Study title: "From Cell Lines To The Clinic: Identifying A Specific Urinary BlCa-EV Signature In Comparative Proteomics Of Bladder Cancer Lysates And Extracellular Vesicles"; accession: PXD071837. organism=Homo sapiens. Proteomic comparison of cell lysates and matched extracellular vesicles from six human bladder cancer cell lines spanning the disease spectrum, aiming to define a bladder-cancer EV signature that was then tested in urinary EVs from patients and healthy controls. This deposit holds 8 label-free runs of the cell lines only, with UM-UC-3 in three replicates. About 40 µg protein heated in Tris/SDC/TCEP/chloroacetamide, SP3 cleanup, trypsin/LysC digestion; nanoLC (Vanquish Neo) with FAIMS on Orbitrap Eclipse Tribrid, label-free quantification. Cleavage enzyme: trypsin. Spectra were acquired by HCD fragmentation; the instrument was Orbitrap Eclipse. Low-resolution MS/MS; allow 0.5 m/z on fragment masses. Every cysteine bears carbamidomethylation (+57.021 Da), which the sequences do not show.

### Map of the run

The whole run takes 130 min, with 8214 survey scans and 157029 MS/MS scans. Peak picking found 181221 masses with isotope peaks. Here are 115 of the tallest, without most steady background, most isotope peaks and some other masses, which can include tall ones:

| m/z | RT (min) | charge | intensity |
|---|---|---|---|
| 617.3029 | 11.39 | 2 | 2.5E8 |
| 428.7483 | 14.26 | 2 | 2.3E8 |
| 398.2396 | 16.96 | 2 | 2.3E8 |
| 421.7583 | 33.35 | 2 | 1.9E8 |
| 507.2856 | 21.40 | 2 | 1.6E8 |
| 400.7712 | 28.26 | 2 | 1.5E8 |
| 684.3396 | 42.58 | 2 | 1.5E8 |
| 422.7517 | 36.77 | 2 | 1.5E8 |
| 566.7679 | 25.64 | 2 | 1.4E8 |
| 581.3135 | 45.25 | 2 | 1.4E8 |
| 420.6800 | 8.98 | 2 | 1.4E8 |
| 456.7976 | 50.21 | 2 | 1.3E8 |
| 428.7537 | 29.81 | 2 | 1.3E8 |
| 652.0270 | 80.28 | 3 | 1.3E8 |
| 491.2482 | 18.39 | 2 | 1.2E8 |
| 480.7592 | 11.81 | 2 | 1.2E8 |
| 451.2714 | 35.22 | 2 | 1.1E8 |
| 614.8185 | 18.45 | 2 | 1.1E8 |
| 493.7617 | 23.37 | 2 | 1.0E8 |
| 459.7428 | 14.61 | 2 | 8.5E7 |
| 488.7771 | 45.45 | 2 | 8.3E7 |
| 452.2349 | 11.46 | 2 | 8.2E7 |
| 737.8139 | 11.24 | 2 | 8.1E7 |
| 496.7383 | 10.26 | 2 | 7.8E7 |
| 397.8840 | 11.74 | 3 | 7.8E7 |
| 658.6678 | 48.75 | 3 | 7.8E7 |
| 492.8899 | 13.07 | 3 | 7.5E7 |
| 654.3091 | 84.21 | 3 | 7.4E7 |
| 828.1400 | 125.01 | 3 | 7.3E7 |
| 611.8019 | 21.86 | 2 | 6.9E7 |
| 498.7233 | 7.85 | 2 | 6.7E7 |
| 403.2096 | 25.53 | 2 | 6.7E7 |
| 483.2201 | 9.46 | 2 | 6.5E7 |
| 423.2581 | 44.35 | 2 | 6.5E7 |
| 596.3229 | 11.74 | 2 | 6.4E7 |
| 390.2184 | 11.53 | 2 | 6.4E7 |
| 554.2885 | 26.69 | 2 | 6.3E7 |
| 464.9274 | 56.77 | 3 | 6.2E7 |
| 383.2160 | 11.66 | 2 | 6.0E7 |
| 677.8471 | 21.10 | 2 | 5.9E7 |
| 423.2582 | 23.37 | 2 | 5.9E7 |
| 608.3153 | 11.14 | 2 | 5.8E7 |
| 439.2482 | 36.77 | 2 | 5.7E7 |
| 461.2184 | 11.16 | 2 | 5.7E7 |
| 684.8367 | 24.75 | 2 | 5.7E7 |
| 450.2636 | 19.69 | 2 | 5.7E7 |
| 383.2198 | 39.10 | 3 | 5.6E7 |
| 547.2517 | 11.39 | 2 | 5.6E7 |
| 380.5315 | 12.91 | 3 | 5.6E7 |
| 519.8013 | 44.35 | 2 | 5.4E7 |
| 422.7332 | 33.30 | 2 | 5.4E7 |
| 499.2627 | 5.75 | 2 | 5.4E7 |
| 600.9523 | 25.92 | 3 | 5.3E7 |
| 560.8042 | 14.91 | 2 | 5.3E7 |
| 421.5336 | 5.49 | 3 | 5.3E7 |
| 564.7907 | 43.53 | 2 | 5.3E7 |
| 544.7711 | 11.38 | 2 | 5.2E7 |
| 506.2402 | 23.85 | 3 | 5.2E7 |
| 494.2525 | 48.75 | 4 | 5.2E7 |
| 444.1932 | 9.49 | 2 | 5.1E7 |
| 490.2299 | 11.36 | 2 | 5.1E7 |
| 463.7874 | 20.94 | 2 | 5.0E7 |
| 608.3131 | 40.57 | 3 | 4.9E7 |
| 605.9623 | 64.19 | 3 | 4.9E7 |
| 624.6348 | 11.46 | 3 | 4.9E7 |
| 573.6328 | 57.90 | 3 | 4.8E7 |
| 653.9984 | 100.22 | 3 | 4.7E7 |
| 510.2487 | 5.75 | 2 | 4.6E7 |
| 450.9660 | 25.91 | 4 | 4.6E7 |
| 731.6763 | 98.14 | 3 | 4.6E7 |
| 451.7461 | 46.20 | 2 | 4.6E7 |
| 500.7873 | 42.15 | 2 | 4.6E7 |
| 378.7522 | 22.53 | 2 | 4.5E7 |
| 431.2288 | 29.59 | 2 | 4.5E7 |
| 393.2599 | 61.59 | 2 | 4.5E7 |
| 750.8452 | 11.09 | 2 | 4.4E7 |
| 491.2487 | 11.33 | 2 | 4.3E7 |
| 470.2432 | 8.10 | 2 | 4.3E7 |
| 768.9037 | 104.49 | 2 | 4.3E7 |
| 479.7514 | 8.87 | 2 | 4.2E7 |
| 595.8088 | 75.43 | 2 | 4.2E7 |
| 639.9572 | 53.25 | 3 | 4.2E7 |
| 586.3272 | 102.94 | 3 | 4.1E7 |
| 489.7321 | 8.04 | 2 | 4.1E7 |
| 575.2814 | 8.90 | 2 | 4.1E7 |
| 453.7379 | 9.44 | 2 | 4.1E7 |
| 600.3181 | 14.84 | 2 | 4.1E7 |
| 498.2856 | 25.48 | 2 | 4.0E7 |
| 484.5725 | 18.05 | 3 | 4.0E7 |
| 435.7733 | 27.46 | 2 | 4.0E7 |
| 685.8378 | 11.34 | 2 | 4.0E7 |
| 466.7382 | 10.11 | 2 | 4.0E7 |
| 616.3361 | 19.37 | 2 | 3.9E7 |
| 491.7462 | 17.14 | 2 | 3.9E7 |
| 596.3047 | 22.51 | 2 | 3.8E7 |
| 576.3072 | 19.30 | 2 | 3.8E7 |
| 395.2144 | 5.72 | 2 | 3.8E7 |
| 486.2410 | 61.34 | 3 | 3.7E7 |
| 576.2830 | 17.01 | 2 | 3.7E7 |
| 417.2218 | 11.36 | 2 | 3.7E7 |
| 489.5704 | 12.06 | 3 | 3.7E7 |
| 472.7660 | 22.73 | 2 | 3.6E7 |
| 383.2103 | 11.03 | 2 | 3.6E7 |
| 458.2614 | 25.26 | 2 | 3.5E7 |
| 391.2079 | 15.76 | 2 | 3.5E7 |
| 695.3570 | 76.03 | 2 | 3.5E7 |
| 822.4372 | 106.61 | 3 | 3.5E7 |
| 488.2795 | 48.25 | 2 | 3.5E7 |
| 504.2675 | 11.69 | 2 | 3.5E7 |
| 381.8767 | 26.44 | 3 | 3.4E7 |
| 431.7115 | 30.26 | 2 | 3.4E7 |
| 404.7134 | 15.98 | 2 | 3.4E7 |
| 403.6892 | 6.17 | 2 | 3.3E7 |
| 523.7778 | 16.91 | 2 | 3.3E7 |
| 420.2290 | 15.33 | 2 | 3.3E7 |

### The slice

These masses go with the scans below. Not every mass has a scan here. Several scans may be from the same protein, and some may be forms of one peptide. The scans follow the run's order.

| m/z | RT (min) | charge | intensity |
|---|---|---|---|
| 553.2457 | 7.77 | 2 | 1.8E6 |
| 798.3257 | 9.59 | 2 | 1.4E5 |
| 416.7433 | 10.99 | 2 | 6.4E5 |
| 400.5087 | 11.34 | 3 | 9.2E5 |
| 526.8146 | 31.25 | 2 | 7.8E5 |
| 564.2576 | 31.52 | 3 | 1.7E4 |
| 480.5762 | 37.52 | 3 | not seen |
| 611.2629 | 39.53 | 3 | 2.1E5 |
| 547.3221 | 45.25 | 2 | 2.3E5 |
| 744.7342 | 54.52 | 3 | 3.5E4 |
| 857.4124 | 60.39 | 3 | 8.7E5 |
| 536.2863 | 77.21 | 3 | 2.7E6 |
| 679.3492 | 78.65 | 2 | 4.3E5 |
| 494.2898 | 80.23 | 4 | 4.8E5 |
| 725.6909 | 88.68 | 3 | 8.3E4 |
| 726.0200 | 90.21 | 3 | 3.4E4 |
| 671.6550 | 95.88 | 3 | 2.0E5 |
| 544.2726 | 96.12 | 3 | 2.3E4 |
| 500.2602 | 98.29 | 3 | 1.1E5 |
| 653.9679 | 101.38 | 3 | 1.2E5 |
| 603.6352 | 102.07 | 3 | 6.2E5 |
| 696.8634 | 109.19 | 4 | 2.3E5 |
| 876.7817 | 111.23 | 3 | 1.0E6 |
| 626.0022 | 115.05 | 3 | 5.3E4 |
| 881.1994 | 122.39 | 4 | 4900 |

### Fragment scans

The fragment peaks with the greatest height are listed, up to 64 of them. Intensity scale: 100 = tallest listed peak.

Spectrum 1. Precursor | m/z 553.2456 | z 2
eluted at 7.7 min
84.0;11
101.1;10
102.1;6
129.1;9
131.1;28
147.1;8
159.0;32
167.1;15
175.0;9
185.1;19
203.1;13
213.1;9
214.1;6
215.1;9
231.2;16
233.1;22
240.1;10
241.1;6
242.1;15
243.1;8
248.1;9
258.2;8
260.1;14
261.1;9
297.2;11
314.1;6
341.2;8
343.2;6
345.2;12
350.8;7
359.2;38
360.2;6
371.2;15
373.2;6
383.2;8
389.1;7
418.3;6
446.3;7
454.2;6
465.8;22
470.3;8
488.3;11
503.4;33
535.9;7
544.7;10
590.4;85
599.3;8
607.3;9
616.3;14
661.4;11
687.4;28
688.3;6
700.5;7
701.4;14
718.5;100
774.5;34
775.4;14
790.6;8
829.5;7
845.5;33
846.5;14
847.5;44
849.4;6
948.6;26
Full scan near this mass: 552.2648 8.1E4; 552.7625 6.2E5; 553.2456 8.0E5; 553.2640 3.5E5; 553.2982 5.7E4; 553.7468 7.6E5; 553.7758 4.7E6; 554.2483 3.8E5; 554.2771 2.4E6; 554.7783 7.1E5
Peak labels:
ion	m/z
y1 +K	147.1
y3 +PD	359.2
y4 +E	488.3
y5 +Q	616.3
y6 +A	687.4
y7 +S	774.5
y8 +A	845.5
b2 +EM	261.1
y1-H2O	129.1
y3-H2O	341.2
y4-H2O	470.3
y5-NH3	599.3
b3-H2O	314.1
a2	233.1
y3 iso1	360.2
y6 iso1	688.3
y7 iso1	775.4
y8 iso1	846.5
Rank 1: EMASAQEPDK
Conf.: very strong, 99%
From: [F-actin]-monooxygenase MICAL2 (MICAL2, O94851)

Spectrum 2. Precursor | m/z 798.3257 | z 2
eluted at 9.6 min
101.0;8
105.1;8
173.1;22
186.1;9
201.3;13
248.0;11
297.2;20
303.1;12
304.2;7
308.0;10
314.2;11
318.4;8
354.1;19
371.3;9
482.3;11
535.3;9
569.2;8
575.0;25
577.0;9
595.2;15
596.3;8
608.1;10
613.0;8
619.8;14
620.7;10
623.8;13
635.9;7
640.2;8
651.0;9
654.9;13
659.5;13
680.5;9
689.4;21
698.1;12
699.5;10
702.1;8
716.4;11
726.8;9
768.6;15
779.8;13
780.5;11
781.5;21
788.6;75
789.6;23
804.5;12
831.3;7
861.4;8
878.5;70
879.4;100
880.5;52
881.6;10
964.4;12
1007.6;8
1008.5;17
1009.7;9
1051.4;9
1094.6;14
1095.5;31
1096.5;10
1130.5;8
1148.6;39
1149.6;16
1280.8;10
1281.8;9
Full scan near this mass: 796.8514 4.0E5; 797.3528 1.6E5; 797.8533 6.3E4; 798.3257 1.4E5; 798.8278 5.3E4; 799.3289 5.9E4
Peak labels:
ion	m/z
y3 +GNK	318.4
y7	689.4
y8 +N[Deamidated]	804.5
y10 +SC	1051.4
y11 +P	1148.6
y11 2+	575.0
y12 2+ +C	654.9
b2 +SI	201.3
y11-H2O	1130.5
a2	173.1
a8	879.4
y9 or b9	964.4
y11 iso1	1149.6
Rank 1: SISCPSCN[Deamidated]GQADGNK
Conf.: very strong, 98%
From: Teneurin-3 (TENM3, Q9P273)

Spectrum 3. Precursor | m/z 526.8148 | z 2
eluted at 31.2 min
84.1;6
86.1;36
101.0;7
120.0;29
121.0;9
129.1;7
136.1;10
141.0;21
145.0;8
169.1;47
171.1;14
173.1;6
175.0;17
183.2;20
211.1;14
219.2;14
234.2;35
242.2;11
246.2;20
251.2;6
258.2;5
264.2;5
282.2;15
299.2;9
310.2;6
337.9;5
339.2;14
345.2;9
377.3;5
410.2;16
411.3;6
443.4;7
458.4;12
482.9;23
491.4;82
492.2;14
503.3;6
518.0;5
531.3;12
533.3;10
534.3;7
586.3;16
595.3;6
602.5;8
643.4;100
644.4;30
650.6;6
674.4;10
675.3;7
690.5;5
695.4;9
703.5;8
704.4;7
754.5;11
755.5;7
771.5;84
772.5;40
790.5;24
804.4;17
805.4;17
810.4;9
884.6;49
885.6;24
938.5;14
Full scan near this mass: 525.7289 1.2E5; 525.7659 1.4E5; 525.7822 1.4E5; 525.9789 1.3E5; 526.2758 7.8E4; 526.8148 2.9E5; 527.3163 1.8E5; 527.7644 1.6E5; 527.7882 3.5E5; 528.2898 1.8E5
Peak labels:
ion	m/z
y1 +R	175.0
y5	643.4
y6 +Q	771.5
y7 +I	884.6
b2 +[Gln->pyro-Glu]-QG	169.1
b3 +I	282.2
b4 +Q	410.2
y6-NH3	754.5
b3-H2O	264.2
a1	84.1
a2	141.0
parent-H2O 2+	518.0
immonium L/I	86.1
b4 iso1	411.3
y5 iso1	644.4
y6-NH3 iso1	755.5
y6 iso1	772.5
y7 iso1	885.6
Rank 1: [Gln->pyro-Glu]-QGIQNLLKR
Conf.: strong, 95%
From: Olfactory receptor 56A4 (OR56A4, Q8NGH8)

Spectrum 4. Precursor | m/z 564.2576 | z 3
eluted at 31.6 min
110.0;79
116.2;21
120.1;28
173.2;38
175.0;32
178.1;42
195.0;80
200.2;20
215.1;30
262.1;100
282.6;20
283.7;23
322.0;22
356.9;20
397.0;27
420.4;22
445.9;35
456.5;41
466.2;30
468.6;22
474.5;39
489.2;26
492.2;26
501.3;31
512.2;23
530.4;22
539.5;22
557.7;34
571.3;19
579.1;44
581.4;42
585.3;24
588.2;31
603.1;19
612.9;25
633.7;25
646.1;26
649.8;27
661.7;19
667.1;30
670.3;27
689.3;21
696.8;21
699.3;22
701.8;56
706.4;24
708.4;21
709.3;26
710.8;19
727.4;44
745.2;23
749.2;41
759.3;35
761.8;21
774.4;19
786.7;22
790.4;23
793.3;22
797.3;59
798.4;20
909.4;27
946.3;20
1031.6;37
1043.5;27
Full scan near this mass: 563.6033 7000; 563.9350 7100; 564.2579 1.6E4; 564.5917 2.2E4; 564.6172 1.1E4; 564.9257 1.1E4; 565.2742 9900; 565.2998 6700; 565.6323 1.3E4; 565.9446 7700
Peak labels:
ion	m/z
y1 +R	175.0
y2 +S	262.1
y4 +N[Deamidated]D	492.2
y5 +S	579.1
y7 +AF	797.3
y12 2+	670.3
y14 2+ +SA	749.2
b2 +GH	195.0
b14-H2O 2+	706.4
immonium H	110.0
immonium F	120.1
y7 iso1	798.4
Rank 1: GHSAAVHSFAFSN[Deamidated]DSR
Conf.: strong, 90%
From: Transducin beta-like protein 2 (TBL2, Q9Y4P3)

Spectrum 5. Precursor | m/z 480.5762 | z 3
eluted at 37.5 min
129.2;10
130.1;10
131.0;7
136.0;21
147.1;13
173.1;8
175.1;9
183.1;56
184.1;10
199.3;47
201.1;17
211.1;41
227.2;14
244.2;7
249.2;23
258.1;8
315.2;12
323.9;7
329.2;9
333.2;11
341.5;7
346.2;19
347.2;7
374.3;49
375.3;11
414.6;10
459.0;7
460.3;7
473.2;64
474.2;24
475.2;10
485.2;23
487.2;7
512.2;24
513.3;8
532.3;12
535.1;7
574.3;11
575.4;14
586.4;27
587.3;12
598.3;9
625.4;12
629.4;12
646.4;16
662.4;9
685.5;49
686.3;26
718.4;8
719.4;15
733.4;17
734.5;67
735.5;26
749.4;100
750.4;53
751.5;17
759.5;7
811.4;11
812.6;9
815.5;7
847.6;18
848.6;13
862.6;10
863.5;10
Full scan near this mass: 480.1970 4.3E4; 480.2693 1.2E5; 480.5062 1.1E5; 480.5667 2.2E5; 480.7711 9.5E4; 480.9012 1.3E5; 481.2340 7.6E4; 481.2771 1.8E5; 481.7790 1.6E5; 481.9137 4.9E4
Peak labels:
ion	m/z
y1 +R	175.1
y4 +GGG	346.2
y5 +W	532.3
y6 +P	629.4
y6 2+	315.2
y8 +EG	815.5
b2 +RS	244.2
b5 +PGN	512.2
b6 +L	625.4
b8 +EG	811.4
y4-NH3	329.2
a1	129.2
b5 iso1	513.3
Rank 1: RSPGNLEGPWGGGR
Conf.: very strong, 99%
From: Putative GTP-binding protein 6 (GTPBP6, O43824)

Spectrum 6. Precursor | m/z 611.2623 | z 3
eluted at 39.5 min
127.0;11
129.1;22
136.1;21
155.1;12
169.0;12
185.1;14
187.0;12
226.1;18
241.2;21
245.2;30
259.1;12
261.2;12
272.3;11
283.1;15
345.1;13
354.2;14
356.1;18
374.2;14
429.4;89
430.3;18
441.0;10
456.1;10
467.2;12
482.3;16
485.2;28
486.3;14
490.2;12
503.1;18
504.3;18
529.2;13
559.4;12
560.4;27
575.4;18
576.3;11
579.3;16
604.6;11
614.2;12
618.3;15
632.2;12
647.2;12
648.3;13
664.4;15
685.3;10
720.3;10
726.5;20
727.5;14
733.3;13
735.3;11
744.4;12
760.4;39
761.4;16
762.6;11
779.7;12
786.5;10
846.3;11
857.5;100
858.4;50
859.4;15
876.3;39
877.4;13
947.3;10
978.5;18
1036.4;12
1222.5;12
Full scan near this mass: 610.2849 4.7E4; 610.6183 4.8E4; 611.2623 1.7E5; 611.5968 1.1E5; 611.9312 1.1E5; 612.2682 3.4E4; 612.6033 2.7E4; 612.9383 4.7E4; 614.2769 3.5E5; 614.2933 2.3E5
Peak labels:
ion	m/z
y2 +EL	261.2
y4 +KD	504.3
y5 +A	575.4
y7 +GQ	760.4
y8 +P	857.5
y8 2+	429.4
b2 +EE	259.1
b3 +D	374.2
b4 +E	503.1
b5 +E	632.2
b7 +ED	876.3
b14 2+	786.5
y6-H2O	685.3
b2-H2O	241.2
b3-H2O	356.1
b4-H2O	485.2
b5-H2O	614.2
a6	733.3
y8 iso1	858.4
b7 iso1	877.4
Rank 1: EEDEEEDVPGQAKDEL
Conf.: very strong, 99%
From: Calreticulin (CALR, P27797)

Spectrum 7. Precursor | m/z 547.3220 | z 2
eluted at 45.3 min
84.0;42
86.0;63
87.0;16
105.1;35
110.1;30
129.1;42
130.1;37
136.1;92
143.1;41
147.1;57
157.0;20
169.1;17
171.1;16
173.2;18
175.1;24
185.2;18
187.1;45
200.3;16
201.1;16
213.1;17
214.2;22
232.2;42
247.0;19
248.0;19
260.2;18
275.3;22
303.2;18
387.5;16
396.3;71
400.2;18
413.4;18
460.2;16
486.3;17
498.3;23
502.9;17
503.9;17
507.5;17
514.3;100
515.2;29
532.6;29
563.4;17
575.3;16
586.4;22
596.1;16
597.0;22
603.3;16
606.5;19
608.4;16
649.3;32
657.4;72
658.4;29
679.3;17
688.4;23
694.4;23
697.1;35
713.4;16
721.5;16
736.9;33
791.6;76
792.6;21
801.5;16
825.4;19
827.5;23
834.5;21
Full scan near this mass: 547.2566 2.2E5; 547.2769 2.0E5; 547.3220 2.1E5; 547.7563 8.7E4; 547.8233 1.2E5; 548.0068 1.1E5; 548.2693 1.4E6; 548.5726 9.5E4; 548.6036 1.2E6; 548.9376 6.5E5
Peak labels:
ion	m/z
y2 +LK	260.2
y4 +IL	486.3
y6 +HA	694.4
y7 +P	791.6
y7 2+	396.3
y10 2+ +SGA	503.9
b2 +SS	175.1
b3 +G	232.2
b4 +A	303.2
b5 +P	400.2
b7 +HA	608.4
b8 +I	721.5
b9 +L	834.5
y1-H2O	129.1
b2-H2O	157.0
b3-H2O	214.2
a4	275.3
y1 or a2	147.1
immonium L/I	86.0
immonium H	110.1
y7 iso1	792.6
Rank 1: SSGAPHAILLK
Conf.: very strong, 99%
From: All-trans-retinol 13,14-reductase (RETSAT, Q6NUM9)

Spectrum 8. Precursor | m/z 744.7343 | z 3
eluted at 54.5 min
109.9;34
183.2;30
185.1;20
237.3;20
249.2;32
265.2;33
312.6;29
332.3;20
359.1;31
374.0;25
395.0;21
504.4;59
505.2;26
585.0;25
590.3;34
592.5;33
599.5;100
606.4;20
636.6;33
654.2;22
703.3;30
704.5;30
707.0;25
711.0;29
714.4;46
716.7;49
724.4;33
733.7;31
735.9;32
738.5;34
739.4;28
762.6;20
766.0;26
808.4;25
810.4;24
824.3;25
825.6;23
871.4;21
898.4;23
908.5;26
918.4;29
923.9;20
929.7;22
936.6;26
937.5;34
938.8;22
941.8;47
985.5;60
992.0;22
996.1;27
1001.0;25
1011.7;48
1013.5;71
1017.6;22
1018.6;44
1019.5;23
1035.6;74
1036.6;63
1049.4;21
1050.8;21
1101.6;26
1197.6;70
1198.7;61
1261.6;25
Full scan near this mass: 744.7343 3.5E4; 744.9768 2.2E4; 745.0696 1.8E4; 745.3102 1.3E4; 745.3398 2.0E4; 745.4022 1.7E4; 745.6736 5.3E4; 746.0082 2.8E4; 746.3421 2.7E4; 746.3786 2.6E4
Peak labels:
ion	m/z
y7	714.4
y9 +AL	898.4
y10 +N[Deamidated]	1013.5
y12 +PS	1197.6
y12 2+	599.5
y21 2+	1011.7
b8	808.4
b10 +GA	936.6
b11 +V	1035.6
b15 2+	703.3
b10-H2O	918.4
b11-H2O	1017.6
a2	183.2
a10 or y19-H2O 2+	908.5
y12 iso1	1198.7
Rank 1: LPTSSKPPGAVPSN[Deamidated]ALTNPAPSK
Conf.: very strong, 98%
From: Mitochondrial antiviral-signaling protein (MAVS, Q7Z434)

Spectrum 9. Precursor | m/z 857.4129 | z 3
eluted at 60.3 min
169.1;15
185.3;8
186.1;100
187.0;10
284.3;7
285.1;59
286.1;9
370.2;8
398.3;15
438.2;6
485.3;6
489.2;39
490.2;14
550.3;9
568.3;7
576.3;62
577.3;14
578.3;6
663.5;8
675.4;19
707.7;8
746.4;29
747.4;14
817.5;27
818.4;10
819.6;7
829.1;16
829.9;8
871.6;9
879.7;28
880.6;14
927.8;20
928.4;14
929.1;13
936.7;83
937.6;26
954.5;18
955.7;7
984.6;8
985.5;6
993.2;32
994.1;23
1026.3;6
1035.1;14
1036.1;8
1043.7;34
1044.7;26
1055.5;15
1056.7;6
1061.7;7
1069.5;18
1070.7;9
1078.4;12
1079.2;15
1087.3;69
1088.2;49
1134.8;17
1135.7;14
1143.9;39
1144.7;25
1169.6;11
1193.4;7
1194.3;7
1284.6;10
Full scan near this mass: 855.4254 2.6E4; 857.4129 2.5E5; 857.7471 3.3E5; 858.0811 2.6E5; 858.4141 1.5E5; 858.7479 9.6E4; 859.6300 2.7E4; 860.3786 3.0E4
Peak labels:
ion	m/z
y4	489.2
y5 +S	576.3
y6 +V	675.4
y7 +A	746.4
y8 +A	817.5
y9 +H	954.5
y10 +T	1055.5
y11 +N	1169.6
y13 2+ +MN	707.7
y15 2+ +NQ	829.1
y16 2+ +T	879.7
y17 2+ +N	936.7
y18 2+ +I	993.2
y19 2+ +T	1043.7
y20 2+ +S	1087.3
y21 2+ +L	1143.9
y22 2+ +V	1193.4
b2 +GQ	186.1
b3 +V	285.1
b4 +L	398.3
b5 +S	485.3
b2-NH3	169.1
b6-H2O	568.3
y4 iso1	490.2
y5 iso1	577.3
y7 iso1	747.4
y8 iso1	818.4
y9 iso1	955.7
y10 iso1	1056.7
Rank 1: GQVLSTINTNQMNNTHAAVSPCGR
Conf.: very strong, 99%
From: Transducin beta-like protein 2 (TBL2, Q9Y4P3)

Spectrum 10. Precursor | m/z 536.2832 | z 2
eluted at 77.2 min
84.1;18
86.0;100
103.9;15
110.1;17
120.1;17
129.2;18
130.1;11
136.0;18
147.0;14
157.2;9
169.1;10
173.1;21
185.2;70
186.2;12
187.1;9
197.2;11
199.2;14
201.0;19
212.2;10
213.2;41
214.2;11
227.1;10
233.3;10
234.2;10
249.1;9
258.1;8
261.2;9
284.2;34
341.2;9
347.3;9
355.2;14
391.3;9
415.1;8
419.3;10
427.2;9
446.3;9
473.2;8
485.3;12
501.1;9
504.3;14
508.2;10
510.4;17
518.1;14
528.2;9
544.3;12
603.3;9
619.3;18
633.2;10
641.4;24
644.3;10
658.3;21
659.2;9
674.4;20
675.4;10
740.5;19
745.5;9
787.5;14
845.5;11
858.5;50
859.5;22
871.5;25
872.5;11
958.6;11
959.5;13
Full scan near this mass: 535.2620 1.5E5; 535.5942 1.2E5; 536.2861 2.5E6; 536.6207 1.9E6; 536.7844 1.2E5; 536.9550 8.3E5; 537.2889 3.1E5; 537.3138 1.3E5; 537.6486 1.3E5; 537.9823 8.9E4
Peak labels:
ion	m/z
y1 +K	147.0
y2 +S	234.2
y3 +L	347.3
y4 +Y	510.4
y5 +M	641.4
y6 +V	740.5
y7 +M	871.5
y8 +S	958.6
b2 +LS	201.0
y1-H2O	129.2
b5-H2O	544.3
a2	173.1
immonium M	103.9
immonium Y	136.0
y7 iso1	872.5
Rank 1: LSMVMYLSK
Conf.: very strong, 99%
From: [F-actin]-monooxygenase MICAL2 (MICAL2, O94851)

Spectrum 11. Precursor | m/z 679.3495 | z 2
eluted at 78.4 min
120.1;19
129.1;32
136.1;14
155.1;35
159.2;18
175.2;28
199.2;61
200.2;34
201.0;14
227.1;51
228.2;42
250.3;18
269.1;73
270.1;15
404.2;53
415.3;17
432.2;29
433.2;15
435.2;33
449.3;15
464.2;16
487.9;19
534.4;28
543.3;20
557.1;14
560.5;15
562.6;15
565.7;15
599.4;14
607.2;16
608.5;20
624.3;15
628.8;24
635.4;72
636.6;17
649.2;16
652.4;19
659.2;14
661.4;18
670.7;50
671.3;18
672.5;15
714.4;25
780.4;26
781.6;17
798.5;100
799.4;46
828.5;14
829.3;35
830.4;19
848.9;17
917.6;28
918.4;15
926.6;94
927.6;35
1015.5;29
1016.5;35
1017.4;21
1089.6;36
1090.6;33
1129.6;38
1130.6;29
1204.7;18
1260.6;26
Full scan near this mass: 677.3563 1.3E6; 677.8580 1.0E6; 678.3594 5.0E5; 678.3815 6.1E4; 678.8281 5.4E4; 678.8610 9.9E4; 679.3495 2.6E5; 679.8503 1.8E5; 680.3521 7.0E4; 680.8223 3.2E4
Peak labels:
ion	m/z
y1 +R	175.2
y3 +FL	435.2
y4 +V	534.4
y5 +T	635.4
y6 +Y	798.5
y7 +Q	926.6
y8 +Y	1089.6
y10 +GN	1260.6
b2 +PG	155.1
b3 +N	269.1
b4 +Y	432.2
b4-NH3	415.3
b5-NH3	543.3
a4	404.2
parent-H2O 2+	670.7
immonium F	120.1
immonium Y	136.1
y5 iso1	636.6
y6 iso1	799.4
y7 iso1	927.6
Rank 1: PGNYQYTVFLR
Conf.: very strong, 99%
From: Translocation protein SEC63 homolog (SEC63, Q9UGP8)

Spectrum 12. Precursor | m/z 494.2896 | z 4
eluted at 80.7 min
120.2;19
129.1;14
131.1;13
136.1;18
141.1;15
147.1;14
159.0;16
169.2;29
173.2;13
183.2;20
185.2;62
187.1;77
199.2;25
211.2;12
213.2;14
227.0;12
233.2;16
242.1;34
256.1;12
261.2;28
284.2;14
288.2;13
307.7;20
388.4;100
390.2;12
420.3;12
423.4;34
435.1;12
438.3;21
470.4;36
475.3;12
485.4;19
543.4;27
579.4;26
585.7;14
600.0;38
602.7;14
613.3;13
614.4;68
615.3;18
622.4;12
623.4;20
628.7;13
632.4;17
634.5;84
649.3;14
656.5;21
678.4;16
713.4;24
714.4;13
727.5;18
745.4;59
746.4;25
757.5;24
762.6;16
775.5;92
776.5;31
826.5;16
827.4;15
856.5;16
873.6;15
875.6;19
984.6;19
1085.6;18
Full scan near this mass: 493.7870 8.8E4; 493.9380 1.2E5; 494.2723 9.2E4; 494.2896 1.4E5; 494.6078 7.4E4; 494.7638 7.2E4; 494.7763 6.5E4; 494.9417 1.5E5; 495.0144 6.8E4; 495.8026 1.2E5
Peak labels:
ion	m/z
y3 +NVR	388.4
y12 2+	649.3
b2 2+ +TH	120.2
b4 2+ +LL	233.2
b6 +GR	678.4
b7 +P	775.5
b11 2+	622.4
y2-H2O	256.1
b7-H2O	757.5
b8-H2O	856.5
b12-H2O 2+	656.5
a2	211.2
b7 iso1	776.5
Rank 1: THLLGRPVIRVSGAENVR
Conf.: weak, 40%
Alternatives: anything else, weak, 60%
From: Cytochrome P450 26C1 (CYP26C1, Q6V0L0), if the peptide is right

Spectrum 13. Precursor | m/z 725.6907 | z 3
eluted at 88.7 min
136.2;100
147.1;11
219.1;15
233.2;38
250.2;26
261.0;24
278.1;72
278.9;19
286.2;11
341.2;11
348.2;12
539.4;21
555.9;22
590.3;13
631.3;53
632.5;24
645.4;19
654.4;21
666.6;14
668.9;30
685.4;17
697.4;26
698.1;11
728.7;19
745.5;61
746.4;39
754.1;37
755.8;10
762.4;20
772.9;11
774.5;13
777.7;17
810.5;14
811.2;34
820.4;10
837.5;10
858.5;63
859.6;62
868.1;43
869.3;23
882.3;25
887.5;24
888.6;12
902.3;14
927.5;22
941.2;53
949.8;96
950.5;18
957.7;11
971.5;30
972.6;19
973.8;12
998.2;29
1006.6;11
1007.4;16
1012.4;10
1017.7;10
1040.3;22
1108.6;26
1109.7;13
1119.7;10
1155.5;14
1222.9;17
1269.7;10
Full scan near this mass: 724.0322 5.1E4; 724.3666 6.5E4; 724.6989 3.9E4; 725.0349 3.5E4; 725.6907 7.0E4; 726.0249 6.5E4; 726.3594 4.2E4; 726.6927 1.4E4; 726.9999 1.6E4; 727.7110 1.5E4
Peak labels:
ion	m/z
y6	631.3
y7 +N	745.5
y8 +L	858.5
y9 +L	971.5
y10 +H	1108.6
y14 2+	754.1
y15 2+ +L	810.5
y16 2+ +D	868.1
y17 2+ +Y	949.8
y18 2+ +N	1006.6
b2 +YN	278.1
b13 2+	772.9
immonium Y	136.2
y6 iso1	632.5
y9 iso1	972.6
y10 iso1	1109.7
Rank 1: YNYDLNGNLHLLNPSNSAR
Conf.: very strong, 99%
From: Teneurin-3 (TENM3, Q9P273)

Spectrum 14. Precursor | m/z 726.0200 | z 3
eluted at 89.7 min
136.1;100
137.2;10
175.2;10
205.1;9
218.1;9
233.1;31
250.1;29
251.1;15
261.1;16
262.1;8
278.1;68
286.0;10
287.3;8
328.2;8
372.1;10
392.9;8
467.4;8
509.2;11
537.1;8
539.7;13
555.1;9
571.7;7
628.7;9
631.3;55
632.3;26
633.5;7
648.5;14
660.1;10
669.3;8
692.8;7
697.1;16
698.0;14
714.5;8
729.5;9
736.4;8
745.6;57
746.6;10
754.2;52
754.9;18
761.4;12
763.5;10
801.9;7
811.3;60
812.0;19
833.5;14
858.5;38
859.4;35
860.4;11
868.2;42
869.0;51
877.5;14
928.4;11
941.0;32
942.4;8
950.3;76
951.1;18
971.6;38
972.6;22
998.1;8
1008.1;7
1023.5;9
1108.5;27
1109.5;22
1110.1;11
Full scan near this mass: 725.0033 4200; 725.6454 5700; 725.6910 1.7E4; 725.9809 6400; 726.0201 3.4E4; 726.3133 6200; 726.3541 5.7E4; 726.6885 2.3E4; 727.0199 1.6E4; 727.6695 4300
Against scan 13, the neutral mass is about 0.99 Da heavier. Shared peaks include scan 13's b2, y6, y8, y9, y10, y14 2+ and y17 2+.
Peak labels:
ion	m/z
y1 +R	175.2
y6	631.3
y8 +LN	858.5
y9 +L	971.6
y10 +H	1108.5
y10 2+	555.1
y13 2+ +GNL	697.1
y14 2+ +N[Deamidated]	754.2
y15 2+ +L	811.3
y17 2+ +YD	950.3
b2 +YN	278.1
b5 +YDL	669.3
b6 2+ +N[Deamidated]	392.9
b11 2+	660.1
y15-H2O 2+	801.9
y18-H2O 2+	998.1
b2-NH3	261.1
a2	250.1
y7 or y14-H2O 2+	745.6
immonium Y	136.1
y6 iso1	632.3
y9 iso1	972.6
y10 iso1	1109.5
Rank 1: YNYDLN[Deamidated]GNLHLLNPSNSAR
Conf.: moderate, 80%
Alternatives: YNYDLNGN[Deamidated]LHLLNPSNSAR, very weak, 10%
These differ only in where the modification sits.
From: Teneurin-3 (TENM3, Q9P273)

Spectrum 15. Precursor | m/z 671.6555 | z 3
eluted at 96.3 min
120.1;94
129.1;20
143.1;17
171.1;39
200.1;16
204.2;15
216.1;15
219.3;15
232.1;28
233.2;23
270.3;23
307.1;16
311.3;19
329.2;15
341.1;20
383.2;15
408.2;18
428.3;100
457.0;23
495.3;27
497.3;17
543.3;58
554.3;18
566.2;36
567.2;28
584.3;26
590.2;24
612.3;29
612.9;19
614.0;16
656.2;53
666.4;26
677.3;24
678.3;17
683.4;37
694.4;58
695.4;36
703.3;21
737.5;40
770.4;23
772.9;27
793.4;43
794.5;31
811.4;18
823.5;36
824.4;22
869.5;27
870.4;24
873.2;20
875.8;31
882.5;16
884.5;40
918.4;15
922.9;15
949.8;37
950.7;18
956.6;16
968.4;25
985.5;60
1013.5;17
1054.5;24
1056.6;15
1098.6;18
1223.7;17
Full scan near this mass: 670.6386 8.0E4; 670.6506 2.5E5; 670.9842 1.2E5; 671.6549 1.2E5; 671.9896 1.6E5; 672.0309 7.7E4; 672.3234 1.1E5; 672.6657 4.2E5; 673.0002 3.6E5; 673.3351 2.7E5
Peak labels:
ion	m/z
y2 +CK	307.1
y3 +T	408.2
y4 +S	495.3
y5 +A	566.2
y6 +Q	694.4
y7 +V	793.4
y9 +NF	1054.5
b2 +QA	200.1
b6	584.3
b7 +V	683.4
y1-H2O	129.1
y6-NH3	677.3
y13-H2O 2+	770.4
b3-NH3	311.3
a5	428.3
immonium F	120.1
Rank 1: QAQAGQVFENFVQASTCK
Conf.: very strong, 99%
From: [F-actin]-monooxygenase MICAL2 (MICAL2, O94851)

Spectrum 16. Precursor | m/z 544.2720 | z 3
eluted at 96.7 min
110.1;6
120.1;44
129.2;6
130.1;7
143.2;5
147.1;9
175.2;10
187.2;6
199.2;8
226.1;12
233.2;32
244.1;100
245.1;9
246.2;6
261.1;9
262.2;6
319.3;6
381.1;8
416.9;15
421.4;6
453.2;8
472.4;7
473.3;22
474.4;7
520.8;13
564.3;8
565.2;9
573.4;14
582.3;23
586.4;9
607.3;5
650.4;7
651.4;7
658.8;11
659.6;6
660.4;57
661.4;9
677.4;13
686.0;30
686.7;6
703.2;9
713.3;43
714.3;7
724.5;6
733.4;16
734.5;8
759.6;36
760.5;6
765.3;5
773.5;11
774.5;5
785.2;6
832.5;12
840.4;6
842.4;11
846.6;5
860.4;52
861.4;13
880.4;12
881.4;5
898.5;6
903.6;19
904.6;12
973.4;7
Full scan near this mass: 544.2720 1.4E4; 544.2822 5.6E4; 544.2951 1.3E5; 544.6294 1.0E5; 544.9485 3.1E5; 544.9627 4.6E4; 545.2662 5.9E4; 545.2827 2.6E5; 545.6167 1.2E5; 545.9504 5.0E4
Peak labels: nothing assigned
Rank 1: unknown

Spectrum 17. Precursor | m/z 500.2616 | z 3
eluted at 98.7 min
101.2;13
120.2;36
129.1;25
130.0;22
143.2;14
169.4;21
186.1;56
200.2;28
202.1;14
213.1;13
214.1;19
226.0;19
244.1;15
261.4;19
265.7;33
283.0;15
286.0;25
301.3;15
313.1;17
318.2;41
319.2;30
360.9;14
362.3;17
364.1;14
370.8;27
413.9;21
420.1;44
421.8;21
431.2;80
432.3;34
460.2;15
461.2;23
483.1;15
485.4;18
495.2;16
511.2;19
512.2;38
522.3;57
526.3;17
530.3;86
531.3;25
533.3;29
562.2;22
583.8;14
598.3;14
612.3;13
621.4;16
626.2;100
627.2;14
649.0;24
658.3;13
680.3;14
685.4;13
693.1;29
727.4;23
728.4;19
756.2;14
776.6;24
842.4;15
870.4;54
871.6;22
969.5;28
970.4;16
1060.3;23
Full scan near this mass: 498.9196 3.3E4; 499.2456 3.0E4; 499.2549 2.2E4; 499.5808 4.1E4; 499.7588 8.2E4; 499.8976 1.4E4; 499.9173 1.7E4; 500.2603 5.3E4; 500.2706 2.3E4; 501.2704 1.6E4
Peak labels:
ion	m/z
y3 +GNK	318.2
y4 +L	431.2
y5 +V	530.3
y5 2+	265.7
b2 +DP	213.1
b5 +EHF	626.2
b6 2+ +P	362.3
b7 +F	870.4
b8 +V	969.5
b8 2+	485.4
y1-H2O	129.1
y2-NH3	244.1
y6-NH3	612.3
b4-H2O	461.2
immonium F	120.2
y5 iso1	531.3
b5 iso1	627.2
b7 iso1	871.6
b8 iso1	970.4
Rank 1: DPEHFPFVVLGNK
Conf.: very strong, 99%
From: Ras-related protein Rab-9B (RAB9B, Q9NP90)

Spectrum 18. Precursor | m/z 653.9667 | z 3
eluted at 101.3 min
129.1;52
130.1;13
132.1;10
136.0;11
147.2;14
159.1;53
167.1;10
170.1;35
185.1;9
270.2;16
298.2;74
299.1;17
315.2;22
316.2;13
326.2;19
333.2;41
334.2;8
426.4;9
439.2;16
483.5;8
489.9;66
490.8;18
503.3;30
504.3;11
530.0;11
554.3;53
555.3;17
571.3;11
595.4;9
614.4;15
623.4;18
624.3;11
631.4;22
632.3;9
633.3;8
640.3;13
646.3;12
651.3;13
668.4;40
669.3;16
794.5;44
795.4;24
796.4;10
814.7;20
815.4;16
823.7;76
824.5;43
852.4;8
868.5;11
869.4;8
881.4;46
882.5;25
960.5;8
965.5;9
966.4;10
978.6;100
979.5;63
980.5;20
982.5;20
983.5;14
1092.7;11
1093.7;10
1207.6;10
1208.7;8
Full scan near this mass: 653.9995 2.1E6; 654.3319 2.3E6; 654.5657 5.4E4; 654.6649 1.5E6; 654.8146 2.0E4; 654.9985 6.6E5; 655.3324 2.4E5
Peak labels:
ion	m/z
y1 +I	132.1
y14 2+	823.7
b2 +QW	315.2
b5 +GHN	623.4
y3-NH3	326.2
b2-NH3	298.2
b11-H2O 2+	668.4
immonium Y	136.0
immonium W	159.1
Rank 1: QWGHNELDEPFYTNPI
Conf.: very weak, 30%
Alternatives: anything else, moderate, 70%
From: 2-oxoadipate dehydrogenase complex component E1 (DHTKD1, Q96HY7), if the peptide is right

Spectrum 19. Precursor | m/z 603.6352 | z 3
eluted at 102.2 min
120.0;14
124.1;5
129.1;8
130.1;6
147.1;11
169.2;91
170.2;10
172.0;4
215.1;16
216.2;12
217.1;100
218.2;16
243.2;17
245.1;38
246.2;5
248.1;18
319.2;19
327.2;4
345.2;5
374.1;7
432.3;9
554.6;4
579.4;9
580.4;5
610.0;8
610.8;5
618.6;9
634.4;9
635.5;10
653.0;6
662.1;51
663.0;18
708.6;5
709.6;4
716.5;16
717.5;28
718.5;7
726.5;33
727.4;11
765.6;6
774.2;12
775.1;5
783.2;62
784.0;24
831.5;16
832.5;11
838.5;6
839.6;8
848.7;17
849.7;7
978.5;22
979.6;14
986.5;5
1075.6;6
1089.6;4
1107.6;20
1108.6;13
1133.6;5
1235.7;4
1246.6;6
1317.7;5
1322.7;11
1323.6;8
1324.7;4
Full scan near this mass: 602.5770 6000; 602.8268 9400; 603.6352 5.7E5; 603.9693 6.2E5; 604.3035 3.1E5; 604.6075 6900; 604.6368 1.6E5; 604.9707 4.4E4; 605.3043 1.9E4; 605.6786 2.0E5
Peak labels:
ion	m/z
y1 +K	147.1
y2 +T	248.1
y3 +A	319.2
y4 +L	432.3
y5 +F	579.4
y6 +H	716.5
y9 +EFD	1107.6
y9 2+	554.6
y10 +Q	1235.7
y10 2+	618.6
y11 +S	1322.7
y11 2+	662.1
y12 2+ +E	726.5
y13 2+ +L	783.2
y14 2+ +M	848.7
b2 +LM	245.1
y1-H2O	129.1
y9-H2O	1089.6
y11-H2O 2+	653.0
y12-H2O 2+	717.5
y14-H2O 2+	839.6
b9-H2O	1075.6
a2	217.1
y7 or b7	831.5
y8 or b8	978.5
immonium F	120.0
y9 iso1	1108.6
y11 iso1	1323.6
Rank 1: LMLESQEFDHFLATK
Conf.: very strong, 99%
From: 2-oxoadipate dehydrogenase complex component E1 (DHTKD1, Q96HY7)

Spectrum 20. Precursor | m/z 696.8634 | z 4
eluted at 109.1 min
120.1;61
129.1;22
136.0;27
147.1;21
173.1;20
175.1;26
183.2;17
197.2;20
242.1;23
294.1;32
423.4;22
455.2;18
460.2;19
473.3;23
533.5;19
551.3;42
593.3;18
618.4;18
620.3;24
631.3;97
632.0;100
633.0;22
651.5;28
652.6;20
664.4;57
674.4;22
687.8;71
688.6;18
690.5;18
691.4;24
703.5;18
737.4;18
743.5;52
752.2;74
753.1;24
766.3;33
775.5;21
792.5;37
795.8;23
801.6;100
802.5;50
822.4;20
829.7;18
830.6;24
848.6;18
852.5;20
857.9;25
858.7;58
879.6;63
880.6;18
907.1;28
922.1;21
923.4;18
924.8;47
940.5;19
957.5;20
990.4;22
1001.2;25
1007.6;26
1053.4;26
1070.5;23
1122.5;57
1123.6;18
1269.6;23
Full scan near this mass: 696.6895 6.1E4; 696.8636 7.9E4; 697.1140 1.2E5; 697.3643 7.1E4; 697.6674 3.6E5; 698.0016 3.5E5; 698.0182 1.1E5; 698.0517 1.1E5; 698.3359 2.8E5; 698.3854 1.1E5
Peak labels:
ion	m/z
y1 +R	175.1
y3 +ER	460.2
y10 2+	631.3
y12 2+ +QL	752.2
y13 2+ +V	801.6
y14 2+ +L	857.9
b9	957.5
b10 +L	1070.5
b10-NH3	1053.4
b17-H2O 2+	907.1
Rank 1: LNNDDNVDGLLVQLPLPEHIDERR
Conf.: strong, 90%
From: Bifunctional methylenetetrahydrofolate dehydrogenase/cyclohydrolase, mitochondrial (MTHFD2, P13995)

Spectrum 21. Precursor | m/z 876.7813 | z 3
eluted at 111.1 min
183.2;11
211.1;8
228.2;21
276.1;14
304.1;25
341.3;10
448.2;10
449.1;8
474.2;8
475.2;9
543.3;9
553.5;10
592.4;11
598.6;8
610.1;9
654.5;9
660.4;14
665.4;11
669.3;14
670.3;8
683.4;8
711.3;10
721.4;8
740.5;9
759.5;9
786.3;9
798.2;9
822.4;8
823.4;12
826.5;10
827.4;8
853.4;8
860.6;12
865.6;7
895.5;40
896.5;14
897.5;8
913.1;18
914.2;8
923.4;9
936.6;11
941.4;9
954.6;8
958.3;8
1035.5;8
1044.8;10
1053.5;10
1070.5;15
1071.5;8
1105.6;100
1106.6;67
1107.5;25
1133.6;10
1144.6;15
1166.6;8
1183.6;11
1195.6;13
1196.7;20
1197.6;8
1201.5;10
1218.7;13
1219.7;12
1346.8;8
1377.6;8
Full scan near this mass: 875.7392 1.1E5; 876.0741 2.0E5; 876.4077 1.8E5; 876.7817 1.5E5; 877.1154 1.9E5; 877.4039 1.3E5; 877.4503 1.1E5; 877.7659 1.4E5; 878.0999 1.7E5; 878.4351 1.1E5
Relative to scan 20, the neutral mass is about 156.10 Da lighter. The peaks in common include scan 20's b10. Moved by the same mass, divided by the ion's charge: that scan's y3 to 304.1 (y2 here), y10 2+ to 553.5 (y9 2+ here).
Peak labels:
ion	m/z
y2 +ER	304.1
y7	895.5
y7 2+	448.2
y9 2+ +PL	553.5
y10 +L	1218.7
y11 +Q	1346.8
b2 +LN	228.2
b10	1070.5
b11 +L	1183.6
b11 2+	592.4
b2-NH3	211.1
b10-NH3	1053.5
b11-NH3	1166.6
y5 or b6-NH3	669.3
y9 or b20 2+	1105.6
y7 iso1	896.5
b10 iso1	1071.5
Rank 1: LNNDDNVDGLLVQLPLPEHIDER
Conf.: strong, 90%
From: Bifunctional methylenetetrahydrofolate dehydrogenase/cyclohydrolase, mitochondrial (MTHFD2, P13995)

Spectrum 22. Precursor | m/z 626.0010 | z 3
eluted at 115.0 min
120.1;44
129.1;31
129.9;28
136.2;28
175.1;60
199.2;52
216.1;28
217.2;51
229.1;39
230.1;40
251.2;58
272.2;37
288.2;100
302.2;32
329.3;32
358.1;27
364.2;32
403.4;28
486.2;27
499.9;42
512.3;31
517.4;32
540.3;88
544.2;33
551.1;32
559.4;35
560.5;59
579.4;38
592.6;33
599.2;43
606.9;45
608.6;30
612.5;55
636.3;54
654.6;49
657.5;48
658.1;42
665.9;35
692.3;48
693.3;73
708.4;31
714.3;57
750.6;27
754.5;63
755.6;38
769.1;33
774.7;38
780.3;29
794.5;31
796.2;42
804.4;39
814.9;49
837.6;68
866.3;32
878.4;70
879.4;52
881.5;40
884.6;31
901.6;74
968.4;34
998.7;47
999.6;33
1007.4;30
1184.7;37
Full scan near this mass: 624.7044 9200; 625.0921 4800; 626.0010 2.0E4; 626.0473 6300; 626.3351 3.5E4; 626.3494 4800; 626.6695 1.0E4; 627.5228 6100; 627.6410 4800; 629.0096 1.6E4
Peak labels:
ion	m/z
y1 +R	175.1
y2 +L	288.2
y3 +D	403.4
y4 +H	540.3
y6 +TI	754.5
y7 +F	901.6
y8 +P	998.7
y8 2+	499.9
y9 +W	1184.7
y12 2+ +LHL	774.7
y14 2+ +N[Deamidated]V	881.5
b2 +NN[Deamidated]	230.1
b3 +V	329.3
b5 +LH	579.4
b6 +L	692.3
b7 +W	878.4
b10 2+ +PFT	612.5
b12-H2O 3+ or b12-NH3 3+	486.2
immonium F	120.1
y6 iso1	755.6
y8 iso1	999.6
Rank 1: NN[Deamidated]VLHLWPFTIHDLR
Conf.: moderate, 70%
Alternatives: N[Deamidated]NVLHLWPFTIHDLR, very weak, 25%
These differ only in where the modification sits.
From: [F-actin]-monooxygenase MICAL2 (MICAL2, O94851) (or a close relative)

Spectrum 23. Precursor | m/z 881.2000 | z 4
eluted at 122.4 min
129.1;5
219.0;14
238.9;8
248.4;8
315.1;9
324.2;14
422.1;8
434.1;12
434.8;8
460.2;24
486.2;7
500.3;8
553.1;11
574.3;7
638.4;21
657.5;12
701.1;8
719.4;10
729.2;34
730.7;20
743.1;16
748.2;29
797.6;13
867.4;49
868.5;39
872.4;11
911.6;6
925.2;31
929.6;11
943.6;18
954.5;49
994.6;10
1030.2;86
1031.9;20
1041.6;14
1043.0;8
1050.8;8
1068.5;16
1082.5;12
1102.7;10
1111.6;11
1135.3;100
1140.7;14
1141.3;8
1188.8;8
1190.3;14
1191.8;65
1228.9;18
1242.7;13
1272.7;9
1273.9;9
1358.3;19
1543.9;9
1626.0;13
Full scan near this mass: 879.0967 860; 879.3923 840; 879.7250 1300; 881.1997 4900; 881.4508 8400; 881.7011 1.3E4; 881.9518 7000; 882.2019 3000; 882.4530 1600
Peak labels:
ion	m/z
y5	657.5
y7 +PL	867.4
y7 2+	434.1
y8 +S	954.5
y9 +S	1041.6
y10 +V	1140.7
b6	729.2
b10	1188.8
b18 2+	1030.2
b19 3+ +P	719.4
b20 2+ +I	1135.3
b21 2+ +I	1191.8
Rank 1: KEENDIPSCDLSGFVRPNPIIVSSPLSTFFR
Conf.: strong, 90%
From: Teneurin-3 (TENM3, Q9P273)

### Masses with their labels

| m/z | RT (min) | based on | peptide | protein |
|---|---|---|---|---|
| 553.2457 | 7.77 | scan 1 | EMASAQEPDK | MICAL2 |
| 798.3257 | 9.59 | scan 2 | SISCPSCN[Deamidated]GQADGNK | TENM3 |
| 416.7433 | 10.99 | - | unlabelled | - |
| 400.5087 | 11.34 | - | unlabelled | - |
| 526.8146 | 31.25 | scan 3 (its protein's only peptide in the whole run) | [Gln->pyro-Glu]-QGIQNLLKR | OR56A4 (rests on one peptide) |
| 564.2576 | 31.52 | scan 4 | GHSAAVHSFAFSN[Deamidated]DSR | TBL2 |
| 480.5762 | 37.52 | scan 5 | RSPGNLEGPWGGGR | GTPBP6 |
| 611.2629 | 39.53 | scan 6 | EEDEEEDVPGQAKDEL | CALR |
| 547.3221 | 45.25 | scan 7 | SSGAPHAILLK | RETSAT |
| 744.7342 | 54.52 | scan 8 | LPTSSKPPGAVPSN[Deamidated]ALTNPAPSK | MAVS |
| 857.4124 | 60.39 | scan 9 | GQVLSTINTNQMNNTHAAVSPCGR | TBL2 |
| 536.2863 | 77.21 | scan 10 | LSMVMYLSK | MICAL2 |
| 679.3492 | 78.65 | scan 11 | PGNYQYTVFLR | SEC63 |
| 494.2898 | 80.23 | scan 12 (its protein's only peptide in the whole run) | THLLGRPVIRVSGAENVR (only a guess) | CYP26C1, if the peptide is right (rests on one peptide) |
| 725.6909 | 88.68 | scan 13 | YNYDLNGNLHLLNPSNSAR | TENM3 |
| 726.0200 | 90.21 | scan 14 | YNYDLN[Deamidated]GNLHLLNPSNSAR (site uncertain) | TENM3 |
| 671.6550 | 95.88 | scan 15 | QAQAGQVFENFVQASTCK | MICAL2 |
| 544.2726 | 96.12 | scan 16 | unlabelled | - |
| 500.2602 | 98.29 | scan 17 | DPEHFPFVVLGNK | RAB9B |
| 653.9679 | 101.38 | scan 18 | QWGHNELDEPFYTNPI (only a guess) | DHTKD1, if the peptide is right |
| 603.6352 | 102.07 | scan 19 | LMLESQEFDHFLATK | DHTKD1 |
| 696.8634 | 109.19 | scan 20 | LNNDDNVDGLLVQLPLPEHIDERR | MTHFD2 |
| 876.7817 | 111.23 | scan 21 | LNNDDNVDGLLVQLPLPEHIDER | MTHFD2 |
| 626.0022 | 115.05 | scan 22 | NN[Deamidated]VLHLWPFTIHDLR (site uncertain) | MICAL2 (or a close relative) |
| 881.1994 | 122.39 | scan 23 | KEENDIPSCDLSGFVRPNPIIVSSPLSTFFR | TENM3 |

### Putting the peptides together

- Scans 1, 10, 15 and 22: 4 peptides of [F-actin]-monooxygenase MICAL2 (MICAL2, O94851). These scans cover residues 9-26, 124-138 and 598-616 of its 1957 residues. 1 of the peptides could also come from a close relative.
- Scans 2, 13, 14 and 23: 3 peptides of Teneurin-3 (TENM3, Q9P273). These scans cover residues 946-976, 1157-1171 and 2151-2169 of its 2699 residues.
- Scans 4 and 9: 2 peptides of Transducin beta-like protein 2 (TBL2, Q9Y4P3). These scans cover residues 219-242 and 277-292 of its 447 residues.
- Scans 20 and 21: 2 peptides of Bifunctional methylenetetrahydrofolate dehydrogenase/cyclohydrolase, mitochondrial (MTHFD2, P13995). These scans cover residues 120-143 of its 350 residues.